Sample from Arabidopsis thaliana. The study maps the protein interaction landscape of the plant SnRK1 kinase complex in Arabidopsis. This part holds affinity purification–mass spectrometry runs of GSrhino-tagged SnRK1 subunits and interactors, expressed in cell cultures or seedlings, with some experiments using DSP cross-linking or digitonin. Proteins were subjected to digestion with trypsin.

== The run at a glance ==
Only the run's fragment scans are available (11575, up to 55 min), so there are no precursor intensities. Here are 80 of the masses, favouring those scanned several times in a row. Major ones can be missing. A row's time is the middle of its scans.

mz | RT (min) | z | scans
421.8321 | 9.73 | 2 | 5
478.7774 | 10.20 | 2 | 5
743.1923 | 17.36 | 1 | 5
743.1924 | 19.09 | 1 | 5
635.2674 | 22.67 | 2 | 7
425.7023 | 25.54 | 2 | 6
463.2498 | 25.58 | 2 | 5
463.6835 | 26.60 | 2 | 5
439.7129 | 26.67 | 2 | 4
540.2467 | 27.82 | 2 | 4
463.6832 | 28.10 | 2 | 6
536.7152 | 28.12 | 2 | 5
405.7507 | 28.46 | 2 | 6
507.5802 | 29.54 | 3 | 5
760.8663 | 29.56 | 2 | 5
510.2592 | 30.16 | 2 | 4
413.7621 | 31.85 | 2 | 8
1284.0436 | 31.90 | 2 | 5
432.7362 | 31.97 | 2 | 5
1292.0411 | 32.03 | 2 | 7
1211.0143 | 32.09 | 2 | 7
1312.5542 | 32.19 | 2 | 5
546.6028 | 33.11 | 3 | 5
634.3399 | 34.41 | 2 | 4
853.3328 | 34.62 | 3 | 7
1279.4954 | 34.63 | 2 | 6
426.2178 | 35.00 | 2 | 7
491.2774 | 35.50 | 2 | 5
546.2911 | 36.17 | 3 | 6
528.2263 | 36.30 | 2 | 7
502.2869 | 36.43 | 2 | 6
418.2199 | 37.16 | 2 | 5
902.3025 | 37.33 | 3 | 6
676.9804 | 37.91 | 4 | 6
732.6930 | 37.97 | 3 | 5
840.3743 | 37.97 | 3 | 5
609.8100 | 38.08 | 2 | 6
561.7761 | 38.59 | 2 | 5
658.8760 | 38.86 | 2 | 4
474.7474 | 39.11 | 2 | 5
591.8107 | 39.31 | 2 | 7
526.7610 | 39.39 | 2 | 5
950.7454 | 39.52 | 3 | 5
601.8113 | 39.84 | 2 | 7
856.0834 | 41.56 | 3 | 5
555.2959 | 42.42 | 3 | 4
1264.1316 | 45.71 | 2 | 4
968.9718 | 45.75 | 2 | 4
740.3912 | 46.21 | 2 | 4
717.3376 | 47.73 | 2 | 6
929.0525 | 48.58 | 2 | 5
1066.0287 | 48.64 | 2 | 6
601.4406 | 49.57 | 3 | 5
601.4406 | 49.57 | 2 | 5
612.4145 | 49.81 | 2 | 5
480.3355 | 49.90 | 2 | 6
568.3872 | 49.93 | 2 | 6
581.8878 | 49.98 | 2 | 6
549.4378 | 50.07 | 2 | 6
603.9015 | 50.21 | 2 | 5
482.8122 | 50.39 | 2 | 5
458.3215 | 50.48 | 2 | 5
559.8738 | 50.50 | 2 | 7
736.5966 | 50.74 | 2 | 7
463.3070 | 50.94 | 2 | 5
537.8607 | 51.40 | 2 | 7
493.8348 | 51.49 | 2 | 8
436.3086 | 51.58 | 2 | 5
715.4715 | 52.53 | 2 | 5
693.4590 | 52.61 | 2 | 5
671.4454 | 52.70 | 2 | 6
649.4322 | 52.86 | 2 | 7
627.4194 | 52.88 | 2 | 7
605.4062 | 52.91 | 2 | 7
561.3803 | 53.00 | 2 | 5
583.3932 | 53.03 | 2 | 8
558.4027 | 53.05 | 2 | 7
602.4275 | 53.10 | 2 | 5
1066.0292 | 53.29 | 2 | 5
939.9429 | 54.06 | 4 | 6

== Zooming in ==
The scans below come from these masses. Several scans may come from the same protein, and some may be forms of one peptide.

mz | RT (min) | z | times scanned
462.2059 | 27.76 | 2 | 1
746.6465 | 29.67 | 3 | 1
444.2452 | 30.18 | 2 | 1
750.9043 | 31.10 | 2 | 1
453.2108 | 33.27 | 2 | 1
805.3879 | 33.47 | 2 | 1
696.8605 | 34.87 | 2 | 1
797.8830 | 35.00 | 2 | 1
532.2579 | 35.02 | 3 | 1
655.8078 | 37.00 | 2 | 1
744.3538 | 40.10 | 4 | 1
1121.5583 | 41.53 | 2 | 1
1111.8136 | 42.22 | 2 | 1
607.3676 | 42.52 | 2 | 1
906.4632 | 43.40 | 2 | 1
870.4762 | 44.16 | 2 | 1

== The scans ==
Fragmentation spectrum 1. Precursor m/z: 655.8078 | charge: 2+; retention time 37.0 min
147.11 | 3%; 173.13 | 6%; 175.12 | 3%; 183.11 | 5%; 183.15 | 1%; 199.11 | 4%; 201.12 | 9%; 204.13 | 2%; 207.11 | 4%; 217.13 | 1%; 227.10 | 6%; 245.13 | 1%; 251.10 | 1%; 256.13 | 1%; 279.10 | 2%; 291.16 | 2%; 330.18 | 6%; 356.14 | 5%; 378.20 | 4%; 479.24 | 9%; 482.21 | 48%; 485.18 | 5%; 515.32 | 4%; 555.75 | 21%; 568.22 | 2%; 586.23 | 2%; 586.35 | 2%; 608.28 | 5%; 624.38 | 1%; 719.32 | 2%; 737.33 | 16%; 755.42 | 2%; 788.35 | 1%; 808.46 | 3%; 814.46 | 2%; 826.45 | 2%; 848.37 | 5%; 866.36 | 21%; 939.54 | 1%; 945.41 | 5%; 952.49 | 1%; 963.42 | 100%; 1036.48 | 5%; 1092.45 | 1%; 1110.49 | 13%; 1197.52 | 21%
Possible sequences: {"ISFPEEETSSGK": "99%"}
Peaks accounted for: 147.11 y1; 204.13 y2; 291.16 y3; 378.20 y4; 479.24 y5; 608.28 y6; 737.33 y7; 866.36 y8; 963.42 y9; 482.21 y9(2+); 1110.49 y10; 555.75 y10(2+); 1197.52 y11; 201.12 b2; 945.41 y9-H2O; 183.11 b2-H2O; 330.18 b3-H2O; 173.13 a2; 199.11 internal-PE-CO; 217.13 internal-FP-CO; 227.10 internal-PE; 245.13 internal-FP; 356.14 internal-PEE; 485.18 internal-PEEE; 586.23 internal-PEEET

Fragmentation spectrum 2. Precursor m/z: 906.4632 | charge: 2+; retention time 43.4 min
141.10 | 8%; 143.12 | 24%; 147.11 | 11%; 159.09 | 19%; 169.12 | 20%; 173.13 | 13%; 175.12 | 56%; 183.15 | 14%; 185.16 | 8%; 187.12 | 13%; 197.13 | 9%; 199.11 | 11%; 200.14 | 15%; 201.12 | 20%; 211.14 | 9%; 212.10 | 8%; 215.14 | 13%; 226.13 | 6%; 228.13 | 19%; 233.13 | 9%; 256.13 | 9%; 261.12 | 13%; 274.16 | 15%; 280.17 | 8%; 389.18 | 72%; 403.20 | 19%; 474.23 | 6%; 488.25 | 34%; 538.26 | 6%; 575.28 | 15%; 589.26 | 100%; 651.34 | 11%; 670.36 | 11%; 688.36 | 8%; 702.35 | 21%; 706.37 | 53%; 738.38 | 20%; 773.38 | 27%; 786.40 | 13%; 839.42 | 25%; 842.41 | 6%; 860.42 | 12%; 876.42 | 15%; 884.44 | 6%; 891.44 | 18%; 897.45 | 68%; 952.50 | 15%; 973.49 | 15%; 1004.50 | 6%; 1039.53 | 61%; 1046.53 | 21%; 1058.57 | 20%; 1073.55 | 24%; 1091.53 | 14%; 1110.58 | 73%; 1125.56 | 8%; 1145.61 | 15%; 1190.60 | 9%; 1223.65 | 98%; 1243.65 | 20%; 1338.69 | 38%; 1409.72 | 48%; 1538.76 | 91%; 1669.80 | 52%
Possible sequences: {"K[Methyl]MEADLASLTSLTFDR": "90%"}
Peaks accounted for: 175.12 y1; 538.26 y4; 651.34 y5; 738.38 y6; 839.42 y7; 952.50 y8; 1039.53 y9; 1110.58 y10; 1223.65 y11; 1338.69 y12; 1409.72 y13; 1538.76 y14; 1669.80 y15; 274.16 b2; 403.20 b3; 474.23 b4; 589.26 b5; 702.35 b6; 773.38 b7; 860.42 b8; 973.49 b9; 688.36 b13(2+); 842.41 b8-H2O; 897.45 p-H2O(2+); 173.13 internal-SL-CO; 201.12 internal-SL

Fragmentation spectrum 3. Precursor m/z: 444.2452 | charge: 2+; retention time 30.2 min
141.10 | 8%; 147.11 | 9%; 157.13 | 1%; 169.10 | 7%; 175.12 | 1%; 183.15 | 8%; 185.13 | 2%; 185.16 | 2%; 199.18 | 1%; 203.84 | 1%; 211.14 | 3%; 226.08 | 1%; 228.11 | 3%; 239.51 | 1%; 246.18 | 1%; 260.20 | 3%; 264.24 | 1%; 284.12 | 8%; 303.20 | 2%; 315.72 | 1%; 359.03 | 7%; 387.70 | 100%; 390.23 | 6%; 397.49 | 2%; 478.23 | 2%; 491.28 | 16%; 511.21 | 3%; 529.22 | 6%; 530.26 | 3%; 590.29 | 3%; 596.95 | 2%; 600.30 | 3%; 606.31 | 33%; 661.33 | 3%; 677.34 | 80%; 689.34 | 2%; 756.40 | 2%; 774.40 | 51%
Possible sequences: {"LPADTSGVK": "99%"}
Peaks accounted for: 147.11 y1; 246.18 y2; 303.20 y3; 390.23 y4; 491.28 y5; 606.31 y6; 677.34 y7; 774.40 y8; 387.70 y8(2+); 211.14 b2; 183.15 a2; 141.10 internal-PA-CO; 169.10 internal-PA; 284.12 internal-PAD; 529.22 internal-PADTSG

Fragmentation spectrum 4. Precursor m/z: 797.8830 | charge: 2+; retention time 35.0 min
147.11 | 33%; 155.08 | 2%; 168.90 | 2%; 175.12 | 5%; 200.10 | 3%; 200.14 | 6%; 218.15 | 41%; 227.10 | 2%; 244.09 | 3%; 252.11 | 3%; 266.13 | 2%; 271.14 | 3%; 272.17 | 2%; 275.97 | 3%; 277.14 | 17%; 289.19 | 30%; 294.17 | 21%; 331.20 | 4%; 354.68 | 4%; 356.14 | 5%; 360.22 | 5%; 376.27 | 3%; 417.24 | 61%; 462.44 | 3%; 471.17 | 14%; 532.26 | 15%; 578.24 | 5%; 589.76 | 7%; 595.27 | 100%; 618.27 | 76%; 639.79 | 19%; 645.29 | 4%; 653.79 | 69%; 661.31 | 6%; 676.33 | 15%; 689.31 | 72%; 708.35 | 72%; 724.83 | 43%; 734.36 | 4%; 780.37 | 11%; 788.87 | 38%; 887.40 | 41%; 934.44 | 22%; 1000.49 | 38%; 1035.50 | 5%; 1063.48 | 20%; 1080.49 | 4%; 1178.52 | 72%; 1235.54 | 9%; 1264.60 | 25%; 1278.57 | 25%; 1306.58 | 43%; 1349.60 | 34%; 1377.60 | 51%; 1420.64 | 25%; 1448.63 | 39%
Possible sequences: {"HRWDLPEEDGAAAK": "99%"}
Peaks accounted for: 147.11 y1; 218.15 y2; 289.19 y3; 360.22 y4; 417.24 y5; 661.31 y7; 887.40 y9; 1000.49 y10; 294.17 b2; 595.27 b4; 708.35 b5; 934.44 b7; 1063.48 b8; 1178.52 b9; 589.76 b9(2+); 1235.54 b10; 618.27 b10(2+); 1306.58 b11; 653.79 b11(2+); 1377.60 b12; 689.31 b12(2+); 1448.63 b13; 724.83 b13(2+); 200.14 y2-H2O; 277.14 b2-NH3; 578.24 b4-NH3; 1035.50 a8; 1420.64 a13; 788.87 p-H2O(2+); 200.10 internal-GAA; 227.10 internal-PE; 244.09 internal-DGA; 271.14 internal-GAAA; 356.14 internal-PEE; 471.17 internal-PEED

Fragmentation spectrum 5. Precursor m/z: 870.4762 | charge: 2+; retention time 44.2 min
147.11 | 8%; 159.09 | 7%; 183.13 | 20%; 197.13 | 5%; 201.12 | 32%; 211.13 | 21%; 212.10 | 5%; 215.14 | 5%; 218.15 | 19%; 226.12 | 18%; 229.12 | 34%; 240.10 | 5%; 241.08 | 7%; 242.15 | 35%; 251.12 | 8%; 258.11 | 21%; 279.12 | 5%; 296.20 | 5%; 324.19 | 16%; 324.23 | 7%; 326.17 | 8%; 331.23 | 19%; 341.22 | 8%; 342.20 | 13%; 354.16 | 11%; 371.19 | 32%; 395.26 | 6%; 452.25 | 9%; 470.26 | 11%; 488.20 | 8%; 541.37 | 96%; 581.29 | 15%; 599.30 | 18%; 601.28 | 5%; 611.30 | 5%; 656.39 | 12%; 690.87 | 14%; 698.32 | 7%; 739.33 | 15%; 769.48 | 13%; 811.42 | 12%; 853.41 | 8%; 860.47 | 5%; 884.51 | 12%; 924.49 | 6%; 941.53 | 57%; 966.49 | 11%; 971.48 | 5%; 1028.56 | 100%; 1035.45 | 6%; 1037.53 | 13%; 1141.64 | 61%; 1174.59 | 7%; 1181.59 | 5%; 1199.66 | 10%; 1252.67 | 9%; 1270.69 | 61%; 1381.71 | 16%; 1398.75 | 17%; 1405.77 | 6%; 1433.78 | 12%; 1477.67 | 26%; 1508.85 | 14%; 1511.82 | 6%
Possible sequences: {"EVLQELSGDLDPIIAK": "99%"}
Peaks accounted for: 147.11 y1; 218.15 y2; 331.23 y3; 541.37 y5; 656.39 y6; 769.48 y7; 884.51 y8; 941.53 y9; 1028.56 y10; 1141.64 y11; 1270.69 y12; 1398.75 y13; 1511.82 y14; 229.12 b2; 342.20 b3; 470.26 b4; 599.30 b5; 924.49 y9-NH3; 1252.67 y12-H2O; 1381.71 y13-NH3; 690.87 y13-H2O(2+); 324.19 b3-H2O; 452.25 b4-H2O; 581.29 b5-H2O; 201.12 a2; 240.10 internal-QE-H2O; 242.15 internal-LQ; 258.11 internal-QE; 324.23 internal-PII; 341.22 internal-VLQ; 371.19 internal-LQE; 395.26 internal-PIIA

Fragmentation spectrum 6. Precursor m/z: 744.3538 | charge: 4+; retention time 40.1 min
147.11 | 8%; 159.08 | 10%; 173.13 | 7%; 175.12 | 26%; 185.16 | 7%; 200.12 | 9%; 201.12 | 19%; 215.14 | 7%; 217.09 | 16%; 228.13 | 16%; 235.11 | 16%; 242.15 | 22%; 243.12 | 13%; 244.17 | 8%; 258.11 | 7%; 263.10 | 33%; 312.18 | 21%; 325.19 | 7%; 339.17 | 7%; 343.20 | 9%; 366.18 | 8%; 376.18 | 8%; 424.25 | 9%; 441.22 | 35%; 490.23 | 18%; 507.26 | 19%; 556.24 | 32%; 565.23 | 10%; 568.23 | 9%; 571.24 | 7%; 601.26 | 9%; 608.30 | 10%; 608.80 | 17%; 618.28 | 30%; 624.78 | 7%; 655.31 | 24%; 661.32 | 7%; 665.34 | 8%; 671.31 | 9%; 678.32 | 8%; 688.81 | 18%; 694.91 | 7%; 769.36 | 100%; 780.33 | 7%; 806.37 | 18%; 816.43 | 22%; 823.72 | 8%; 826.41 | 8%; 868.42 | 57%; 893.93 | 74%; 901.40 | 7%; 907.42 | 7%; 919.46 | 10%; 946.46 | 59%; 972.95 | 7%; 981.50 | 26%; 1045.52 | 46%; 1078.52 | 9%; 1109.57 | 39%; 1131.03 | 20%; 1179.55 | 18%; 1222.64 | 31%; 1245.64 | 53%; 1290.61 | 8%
Possible sequences: {"FDLNQPSEQEPSDHQIQLVNVDEHR": "99%"}
Peaks accounted for: 175.12 y1; 312.18 y2; 441.22 y3; 556.24 y4; 655.31 y5; 769.36 y6; 868.42 y7; 981.50 y8; 1109.57 y9; 1222.64 y10; 893.93 y15(2+); 263.10 b2; 376.18 b3; 490.23 b4; 618.28 b5; 601.26 b5-NH3; 235.11 a2; 228.13 internal-LN; 242.15 internal-QI; 258.11 internal-EQ; 565.23 internal-PSDHQ; 571.24 internal-PSEQE; 678.32 internal-PSDHQI

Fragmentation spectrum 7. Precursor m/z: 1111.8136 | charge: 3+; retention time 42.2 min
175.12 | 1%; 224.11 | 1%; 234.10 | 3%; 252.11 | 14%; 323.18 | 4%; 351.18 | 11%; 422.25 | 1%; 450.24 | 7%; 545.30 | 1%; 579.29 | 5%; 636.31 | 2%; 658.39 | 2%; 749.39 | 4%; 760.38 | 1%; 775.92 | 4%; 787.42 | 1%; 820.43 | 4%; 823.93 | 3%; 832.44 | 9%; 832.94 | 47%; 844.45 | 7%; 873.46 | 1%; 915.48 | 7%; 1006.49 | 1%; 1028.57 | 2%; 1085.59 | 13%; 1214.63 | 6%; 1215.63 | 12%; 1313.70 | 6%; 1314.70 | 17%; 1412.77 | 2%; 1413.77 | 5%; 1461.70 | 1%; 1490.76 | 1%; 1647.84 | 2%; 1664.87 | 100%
Possible sequences: unidentified

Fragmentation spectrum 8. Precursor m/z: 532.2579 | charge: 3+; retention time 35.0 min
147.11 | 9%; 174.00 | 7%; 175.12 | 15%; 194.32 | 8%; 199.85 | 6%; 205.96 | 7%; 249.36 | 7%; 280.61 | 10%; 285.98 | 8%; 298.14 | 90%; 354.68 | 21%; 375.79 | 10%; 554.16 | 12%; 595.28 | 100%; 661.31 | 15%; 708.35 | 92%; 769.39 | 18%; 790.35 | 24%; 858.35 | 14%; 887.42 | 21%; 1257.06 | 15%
The same neutral mass as scan 4, in a different charge state and at about the same time. Shared peaks include that scan's b4, b5, y1 and y7.
Possible sequences: {"HRWDLPEEDGAAAK": "90%"}
Peaks accounted for: 147.11 y1; 661.31 y7; 790.35 y8; 595.28 b4; 298.14 b4(2+); 708.35 b5; 354.68 b5(2+)

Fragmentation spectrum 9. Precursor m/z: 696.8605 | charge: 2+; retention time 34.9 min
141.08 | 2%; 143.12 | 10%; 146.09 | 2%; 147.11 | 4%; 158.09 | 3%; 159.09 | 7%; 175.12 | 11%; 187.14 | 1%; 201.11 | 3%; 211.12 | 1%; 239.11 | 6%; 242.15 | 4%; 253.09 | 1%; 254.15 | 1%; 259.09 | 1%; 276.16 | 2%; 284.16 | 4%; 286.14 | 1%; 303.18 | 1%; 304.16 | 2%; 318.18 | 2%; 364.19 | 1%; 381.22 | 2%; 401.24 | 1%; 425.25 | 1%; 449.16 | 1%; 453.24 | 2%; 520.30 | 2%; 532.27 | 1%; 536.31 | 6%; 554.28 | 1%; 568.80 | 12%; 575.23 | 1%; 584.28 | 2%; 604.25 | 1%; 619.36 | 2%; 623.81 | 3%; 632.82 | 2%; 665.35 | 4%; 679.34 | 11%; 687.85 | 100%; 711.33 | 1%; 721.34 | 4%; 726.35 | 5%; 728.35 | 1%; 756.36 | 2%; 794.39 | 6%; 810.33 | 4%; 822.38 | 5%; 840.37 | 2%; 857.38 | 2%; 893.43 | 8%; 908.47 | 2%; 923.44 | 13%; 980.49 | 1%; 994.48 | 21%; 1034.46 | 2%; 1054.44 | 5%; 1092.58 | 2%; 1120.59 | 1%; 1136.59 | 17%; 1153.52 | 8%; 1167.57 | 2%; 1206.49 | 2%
Possible sequences: {"QQK[Methyl]AEEELFTR": "90%"}
Peaks accounted for: 175.12 y1; 276.16 y2; 536.31 y4; 665.35 y5; 794.39 y6; 923.44 y7; 994.48 y8; 1136.59 y9; 568.80 y9(2+); 632.82 y10(2+); 728.35 b6; 857.38 b7; 158.09 y1-NH3; 623.81 y10-H2O(2+); 239.11 b2-H2O; 381.22 b3-H2O; 453.24 b4-NH3; 711.33 b6-NH3; 840.37 b7-NH3; 687.85 p-H2O(2+); 259.09 internal-EE

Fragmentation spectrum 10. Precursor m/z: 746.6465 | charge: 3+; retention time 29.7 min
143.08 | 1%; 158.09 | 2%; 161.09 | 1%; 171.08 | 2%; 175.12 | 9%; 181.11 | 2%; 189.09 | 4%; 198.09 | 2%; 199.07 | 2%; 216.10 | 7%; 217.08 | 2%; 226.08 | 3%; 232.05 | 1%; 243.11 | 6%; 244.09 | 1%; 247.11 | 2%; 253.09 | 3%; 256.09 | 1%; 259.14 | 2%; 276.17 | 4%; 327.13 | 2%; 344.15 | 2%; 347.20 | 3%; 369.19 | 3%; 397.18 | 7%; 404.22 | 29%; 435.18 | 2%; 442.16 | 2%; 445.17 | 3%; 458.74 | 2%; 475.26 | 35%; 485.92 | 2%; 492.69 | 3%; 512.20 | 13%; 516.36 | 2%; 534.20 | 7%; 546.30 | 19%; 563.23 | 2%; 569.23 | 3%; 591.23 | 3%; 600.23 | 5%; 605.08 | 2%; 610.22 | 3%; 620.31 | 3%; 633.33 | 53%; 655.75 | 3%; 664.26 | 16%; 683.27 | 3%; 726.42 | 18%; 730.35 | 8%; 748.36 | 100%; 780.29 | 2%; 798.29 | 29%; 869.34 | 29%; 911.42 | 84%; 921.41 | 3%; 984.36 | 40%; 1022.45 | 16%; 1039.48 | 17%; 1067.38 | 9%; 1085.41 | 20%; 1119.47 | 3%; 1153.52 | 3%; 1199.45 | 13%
Possible sequences: {"STAHDGGGDADTNQYDSAAGATR": "99%"}
Peaks accounted for: 175.12 y1; 276.17 y2; 347.20 y3; 404.22 y4; 475.26 y5; 546.30 y6; 633.33 y7; 748.36 y8; 911.42 y9; 1039.48 y10; 1153.52 y11; 189.09 b2; 397.18 b4; 512.20 b5; 569.23 b6; 683.27 b8; 798.29 b9; 869.34 b10; 435.18 b10(2+); 984.36 b11; 492.69 b11(2+); 1085.41 b12; 1199.45 b13; 600.23 b13(2+); 664.26 b14(2+); 158.09 y1-NH3; 259.14 y2-NH3; 730.35 y8-H2O; 1022.45 y10-NH3; 171.08 b2-H2O; 780.29 b9-H2O; 534.20 b12-H2O(2+); 591.23 b13-H2O(2+); 655.75 b14-NH3(2+); 161.09 a2; 369.19 a4; 1119.47 p(2+); 143.08 internal-AA; 198.09 internal-TN-H2O; 199.07 internal-DT-H2O; 216.10 internal-TN; 217.08 internal-DT; 243.11 internal-NQ; 253.09 internal-HD; 344.15 internal-TNQ

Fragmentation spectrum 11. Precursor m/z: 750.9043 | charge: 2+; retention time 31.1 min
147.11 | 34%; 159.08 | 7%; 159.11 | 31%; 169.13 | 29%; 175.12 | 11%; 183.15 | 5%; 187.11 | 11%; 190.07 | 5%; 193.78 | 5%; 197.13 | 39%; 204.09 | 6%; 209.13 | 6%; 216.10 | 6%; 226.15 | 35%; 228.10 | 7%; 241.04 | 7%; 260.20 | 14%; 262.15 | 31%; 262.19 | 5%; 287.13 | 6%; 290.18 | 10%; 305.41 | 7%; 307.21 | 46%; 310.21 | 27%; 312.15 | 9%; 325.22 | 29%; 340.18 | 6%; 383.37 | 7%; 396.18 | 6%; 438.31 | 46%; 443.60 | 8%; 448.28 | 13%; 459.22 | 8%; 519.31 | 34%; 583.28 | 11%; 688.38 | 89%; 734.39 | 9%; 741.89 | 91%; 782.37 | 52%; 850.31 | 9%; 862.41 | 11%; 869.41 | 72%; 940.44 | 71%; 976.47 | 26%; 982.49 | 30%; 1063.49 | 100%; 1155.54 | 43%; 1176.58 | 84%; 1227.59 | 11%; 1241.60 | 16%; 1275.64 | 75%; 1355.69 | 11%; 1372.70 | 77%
Possible sequences: {"KPVLSNNNDASTLK": "99%"}
Peaks accounted for: 147.11 y1; 260.20 y2; 448.28 y4; 519.31 y5; 862.41 y8; 976.47 y9; 1063.49 y10; 1176.58 y11; 1275.64 y12; 1372.70 y13; 226.15 b2; 325.22 b3; 438.31 b4; 982.49 b9; 1241.60 b12; 1355.69 y13-NH3; 209.13 b2-NH3; 307.21 b3-H2O; 741.89 p-H2O(2+); 159.08 internal-AS; 169.13 internal-PV-CO; 197.13 internal-PV; 310.21 internal-PVL

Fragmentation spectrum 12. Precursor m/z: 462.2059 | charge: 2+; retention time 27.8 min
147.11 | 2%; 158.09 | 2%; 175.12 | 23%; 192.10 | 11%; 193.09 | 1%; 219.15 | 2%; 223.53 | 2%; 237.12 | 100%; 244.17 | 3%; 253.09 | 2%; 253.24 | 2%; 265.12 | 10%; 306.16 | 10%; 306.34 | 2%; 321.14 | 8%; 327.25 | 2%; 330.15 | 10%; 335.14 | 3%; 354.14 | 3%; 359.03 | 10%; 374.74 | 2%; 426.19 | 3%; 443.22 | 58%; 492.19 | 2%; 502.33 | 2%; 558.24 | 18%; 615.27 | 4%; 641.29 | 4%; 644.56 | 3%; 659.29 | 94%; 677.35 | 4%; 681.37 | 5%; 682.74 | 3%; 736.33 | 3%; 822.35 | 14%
Possible sequences: {"TYTDHMR": "99%"}
Peaks accounted for: 175.12 y1; 306.16 y2; 443.22 y3; 558.24 y4; 659.29 y5; 330.15 y5(2+); 822.35 y6; 265.12 b2; 158.09 y1-NH3; 426.19 y3-NH3; 641.29 y5-H2O; 321.14 y5-H2O(2+); 237.12 a2; 354.14 internal-TDH

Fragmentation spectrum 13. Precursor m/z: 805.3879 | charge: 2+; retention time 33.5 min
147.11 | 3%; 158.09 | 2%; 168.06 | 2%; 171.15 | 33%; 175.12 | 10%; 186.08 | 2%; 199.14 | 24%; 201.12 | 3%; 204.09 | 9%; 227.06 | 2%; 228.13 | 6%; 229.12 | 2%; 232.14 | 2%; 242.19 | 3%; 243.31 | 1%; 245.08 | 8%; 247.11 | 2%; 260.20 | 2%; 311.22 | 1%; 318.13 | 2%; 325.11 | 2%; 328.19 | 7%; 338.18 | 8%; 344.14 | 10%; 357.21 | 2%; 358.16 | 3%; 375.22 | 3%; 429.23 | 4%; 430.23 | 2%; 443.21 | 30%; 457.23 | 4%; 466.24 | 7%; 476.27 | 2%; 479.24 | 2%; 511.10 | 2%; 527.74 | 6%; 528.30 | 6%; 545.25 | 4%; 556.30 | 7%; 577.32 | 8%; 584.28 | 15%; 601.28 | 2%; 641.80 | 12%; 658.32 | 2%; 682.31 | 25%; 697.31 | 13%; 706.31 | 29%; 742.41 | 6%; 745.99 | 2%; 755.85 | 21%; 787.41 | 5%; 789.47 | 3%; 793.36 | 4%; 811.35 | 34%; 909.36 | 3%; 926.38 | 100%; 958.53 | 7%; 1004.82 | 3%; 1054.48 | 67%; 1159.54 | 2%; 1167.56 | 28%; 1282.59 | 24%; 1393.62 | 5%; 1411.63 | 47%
Possible sequences: {"VVEDLKDESEQYR": "99%"}
Peaks accounted for: 175.12 y1; 338.18 y2; 466.24 y3; 682.31 y5; 811.35 y6; 926.38 y7; 1054.48 y8; 527.74 y8(2+); 1167.56 y9; 584.28 y9(2+); 1282.59 y10; 641.80 y10(2+); 1411.63 y11; 706.31 y11(2+); 755.85 y12(2+); 199.14 b2; 328.19 b3; 443.21 b4; 556.30 b5; 158.09 y1-NH3; 909.36 y7-NH3; 1393.62 y11-H2O; 697.31 y11-H2O(2+); 171.15 a2; 528.30 a5; 201.12 internal-VE-CO; 227.06 internal-ED-H2O; 229.12 internal-VE; 242.19 internal-LK; 245.08 internal-ED; 344.14 internal-VED; 357.21 internal-DLK; 358.16 internal-EDL; 457.23 internal-VEDL

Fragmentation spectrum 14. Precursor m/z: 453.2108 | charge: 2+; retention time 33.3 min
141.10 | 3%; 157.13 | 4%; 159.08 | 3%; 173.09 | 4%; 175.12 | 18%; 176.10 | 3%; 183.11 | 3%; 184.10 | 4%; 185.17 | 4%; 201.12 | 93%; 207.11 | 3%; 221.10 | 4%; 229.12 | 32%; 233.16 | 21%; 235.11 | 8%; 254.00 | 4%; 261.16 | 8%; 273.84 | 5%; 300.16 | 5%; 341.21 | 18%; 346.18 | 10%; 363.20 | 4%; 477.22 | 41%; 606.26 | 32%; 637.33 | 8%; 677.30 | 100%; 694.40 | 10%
Possible sequences: {"DLAEMGNR": "99%"}
Peaks accounted for: 175.12 y1; 346.18 y3; 477.22 y4; 606.26 y5; 677.30 y6; 229.12 b2; 300.16 b3; 201.12 a2

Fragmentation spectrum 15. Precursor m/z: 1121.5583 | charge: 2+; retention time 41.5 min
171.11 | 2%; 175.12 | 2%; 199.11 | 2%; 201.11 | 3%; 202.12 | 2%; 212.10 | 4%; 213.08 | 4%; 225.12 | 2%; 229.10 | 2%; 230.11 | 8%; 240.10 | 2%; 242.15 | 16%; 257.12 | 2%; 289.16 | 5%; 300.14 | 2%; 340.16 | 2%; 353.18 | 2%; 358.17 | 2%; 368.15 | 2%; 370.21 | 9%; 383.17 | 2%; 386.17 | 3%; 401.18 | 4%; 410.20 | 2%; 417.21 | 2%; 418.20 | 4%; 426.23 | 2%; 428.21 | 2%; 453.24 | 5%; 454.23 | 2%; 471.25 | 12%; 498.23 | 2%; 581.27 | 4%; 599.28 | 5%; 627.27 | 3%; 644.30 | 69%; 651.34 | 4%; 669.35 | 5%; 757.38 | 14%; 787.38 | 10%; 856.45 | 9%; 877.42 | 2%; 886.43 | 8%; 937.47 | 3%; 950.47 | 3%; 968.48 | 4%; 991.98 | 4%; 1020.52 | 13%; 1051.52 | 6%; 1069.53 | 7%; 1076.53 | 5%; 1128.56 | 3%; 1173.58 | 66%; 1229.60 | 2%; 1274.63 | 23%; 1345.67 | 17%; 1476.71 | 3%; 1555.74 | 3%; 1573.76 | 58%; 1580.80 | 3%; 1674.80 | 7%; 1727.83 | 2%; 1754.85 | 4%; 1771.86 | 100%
Possible sequences: {"LQQTPTPMATPGYVIPEENR": "99%"}
Peaks accounted for: 175.12 y1; 289.16 y2; 418.20 y3; 644.30 y5; 757.38 y6; 856.45 y7; 1076.53 y9; 1173.58 y10; 1274.63 y11; 1345.67 y12; 1476.71 y13; 1573.76 y14; 787.38 y14(2+); 1674.80 y15; 1771.86 y16; 886.43 y16(2+); 242.15 b2; 370.21 b3; 471.25 b4; 669.35 b6; 968.48 b9; 1069.53 b10; 627.27 y5-NH3; 1555.74 y14-H2O; 1754.85 y16-NH3; 877.42 y16-H2O(2+); 991.98 y18-H2O(2+); 225.12 b2-NH3; 353.18 b3-NH3; 453.24 b4-H2O; 454.23 b4-NH3; 651.34 b6-H2O; 950.47 b9-H2O; 1051.52 b10-H2O; 1580.80 b15-H2O; 171.11 internal-TP-CO; 199.11 internal-TP; 202.12 internal-QT-CO; 212.10 internal-QT-H2O; 229.10 internal-PM; 230.11 internal-QT; 257.12 internal-QQ; 300.14 internal-PMA; 358.17 internal-QQT; 401.18 internal-TPMA; 417.21 internal-PGYV; 428.21 internal-QTPT; 498.23 internal-PTPMA; 599.28 internal-PTPMAT

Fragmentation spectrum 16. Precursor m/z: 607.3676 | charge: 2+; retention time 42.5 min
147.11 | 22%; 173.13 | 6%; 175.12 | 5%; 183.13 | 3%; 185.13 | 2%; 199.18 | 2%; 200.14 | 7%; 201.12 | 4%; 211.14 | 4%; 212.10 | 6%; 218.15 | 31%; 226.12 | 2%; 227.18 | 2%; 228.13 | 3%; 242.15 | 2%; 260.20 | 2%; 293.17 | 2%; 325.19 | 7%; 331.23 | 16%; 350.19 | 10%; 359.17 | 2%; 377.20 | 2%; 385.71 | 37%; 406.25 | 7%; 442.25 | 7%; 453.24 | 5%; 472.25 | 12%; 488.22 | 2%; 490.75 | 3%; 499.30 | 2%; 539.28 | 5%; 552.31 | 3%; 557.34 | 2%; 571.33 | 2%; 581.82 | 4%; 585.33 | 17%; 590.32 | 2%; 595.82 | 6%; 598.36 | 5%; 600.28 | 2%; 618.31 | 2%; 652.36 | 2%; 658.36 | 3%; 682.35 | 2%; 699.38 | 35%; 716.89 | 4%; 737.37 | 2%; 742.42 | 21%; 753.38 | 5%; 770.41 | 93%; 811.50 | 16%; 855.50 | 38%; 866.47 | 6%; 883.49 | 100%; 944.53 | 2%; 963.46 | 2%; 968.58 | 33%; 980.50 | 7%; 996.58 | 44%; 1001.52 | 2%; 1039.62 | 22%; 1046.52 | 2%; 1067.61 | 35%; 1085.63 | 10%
Possible sequences: {"RDSLINALLAK": "99%"}
Peaks accounted for: 147.11 y1; 218.15 y2; 331.23 y3; 359.17 b3; 472.25 b4; 585.33 b5; 293.17 b5(2+); 699.38 b6; 350.19 b6(2+); 770.41 b7; 385.71 b7(2+); 883.49 b8; 442.25 b8(2+); 996.58 b9; 1067.61 b10; 200.14 y2-H2O; 201.12 y2-NH3; 682.35 b6-NH3; 753.38 b7-NH3; 377.20 b7-NH3(2+); 866.47 b8-NH3; 557.34 a5; 742.42 a7; 855.50 a8; 968.58 a9; 1039.62 a10; 598.36 p-H2O(2+); 185.13 internal-AL; 199.18 internal-LI-CO; 227.18 internal-LI; 228.13 internal-IN

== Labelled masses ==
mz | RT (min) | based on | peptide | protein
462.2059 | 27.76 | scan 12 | TYTDHMR | hypothetical protein (A0A654GF01)
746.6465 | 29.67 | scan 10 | STAHDGGGDADTNQYDSAAGATR | BHLH129
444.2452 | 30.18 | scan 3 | LPADTSGVK | hypothetical protein (A0A384L4L6)
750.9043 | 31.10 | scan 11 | KPVLSNNNDASTLK | At5g47430
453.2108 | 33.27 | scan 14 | DLAEMGNR | At5g47430 (or a close relative)
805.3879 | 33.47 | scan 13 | VVEDLKDESEQYR | hypothetical protein (A0A654GF01)
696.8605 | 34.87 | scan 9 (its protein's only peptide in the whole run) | QQK[Methyl]AEEELFTR | hypothetical protein (A0A7G2DRZ1) (rests on one peptide)
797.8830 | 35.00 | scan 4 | HRWDLPEEDGAAAK | hypothetical protein (A0A654GF01)
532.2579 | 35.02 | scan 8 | HRWDLPEEDGAAAK | hypothetical protein (A0A654GF01)
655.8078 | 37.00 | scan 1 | ISFPEEETSSGK | At5g47430
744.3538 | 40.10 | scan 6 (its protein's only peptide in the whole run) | FDLNQPSEQEPSDHQIQLVNVDEHR | FLZ5 (rests on one peptide)
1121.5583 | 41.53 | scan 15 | LQQTPTPMATPGYVIPEENR | hypothetical protein (A0A654GF01)
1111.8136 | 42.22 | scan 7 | no label | -
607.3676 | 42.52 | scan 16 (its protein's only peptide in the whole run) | RDSLINALLAK | GT-3B (rests on one peptide)
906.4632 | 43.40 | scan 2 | K[Methyl]MEADLASLTSLTFDR | hypothetical protein (A0A654GF01)
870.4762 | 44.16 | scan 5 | EVLQELSGDLDPIIAK | Uncharacterized protein T12C14_230 (Q9LZN7)

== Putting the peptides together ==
- Scans 1, 11 and 14: 3 peptides of E3 ubiquitin ligase PQT3-like (At5g47430, B9DFV2). These scans cover residues 400-413, 596-603 and 793-804 of its 892 residues. 1 of the peptides could also come from a close relative.
- Scans 2, 4, 8, 12, 13 and 15: 5 peptides of hypothetical protein (AN1_LOCUS26742, A0A654GF01). These scans cover residues 17-32, 136-142, 193-206, 396-415 and 818-830 of its 1270 residues.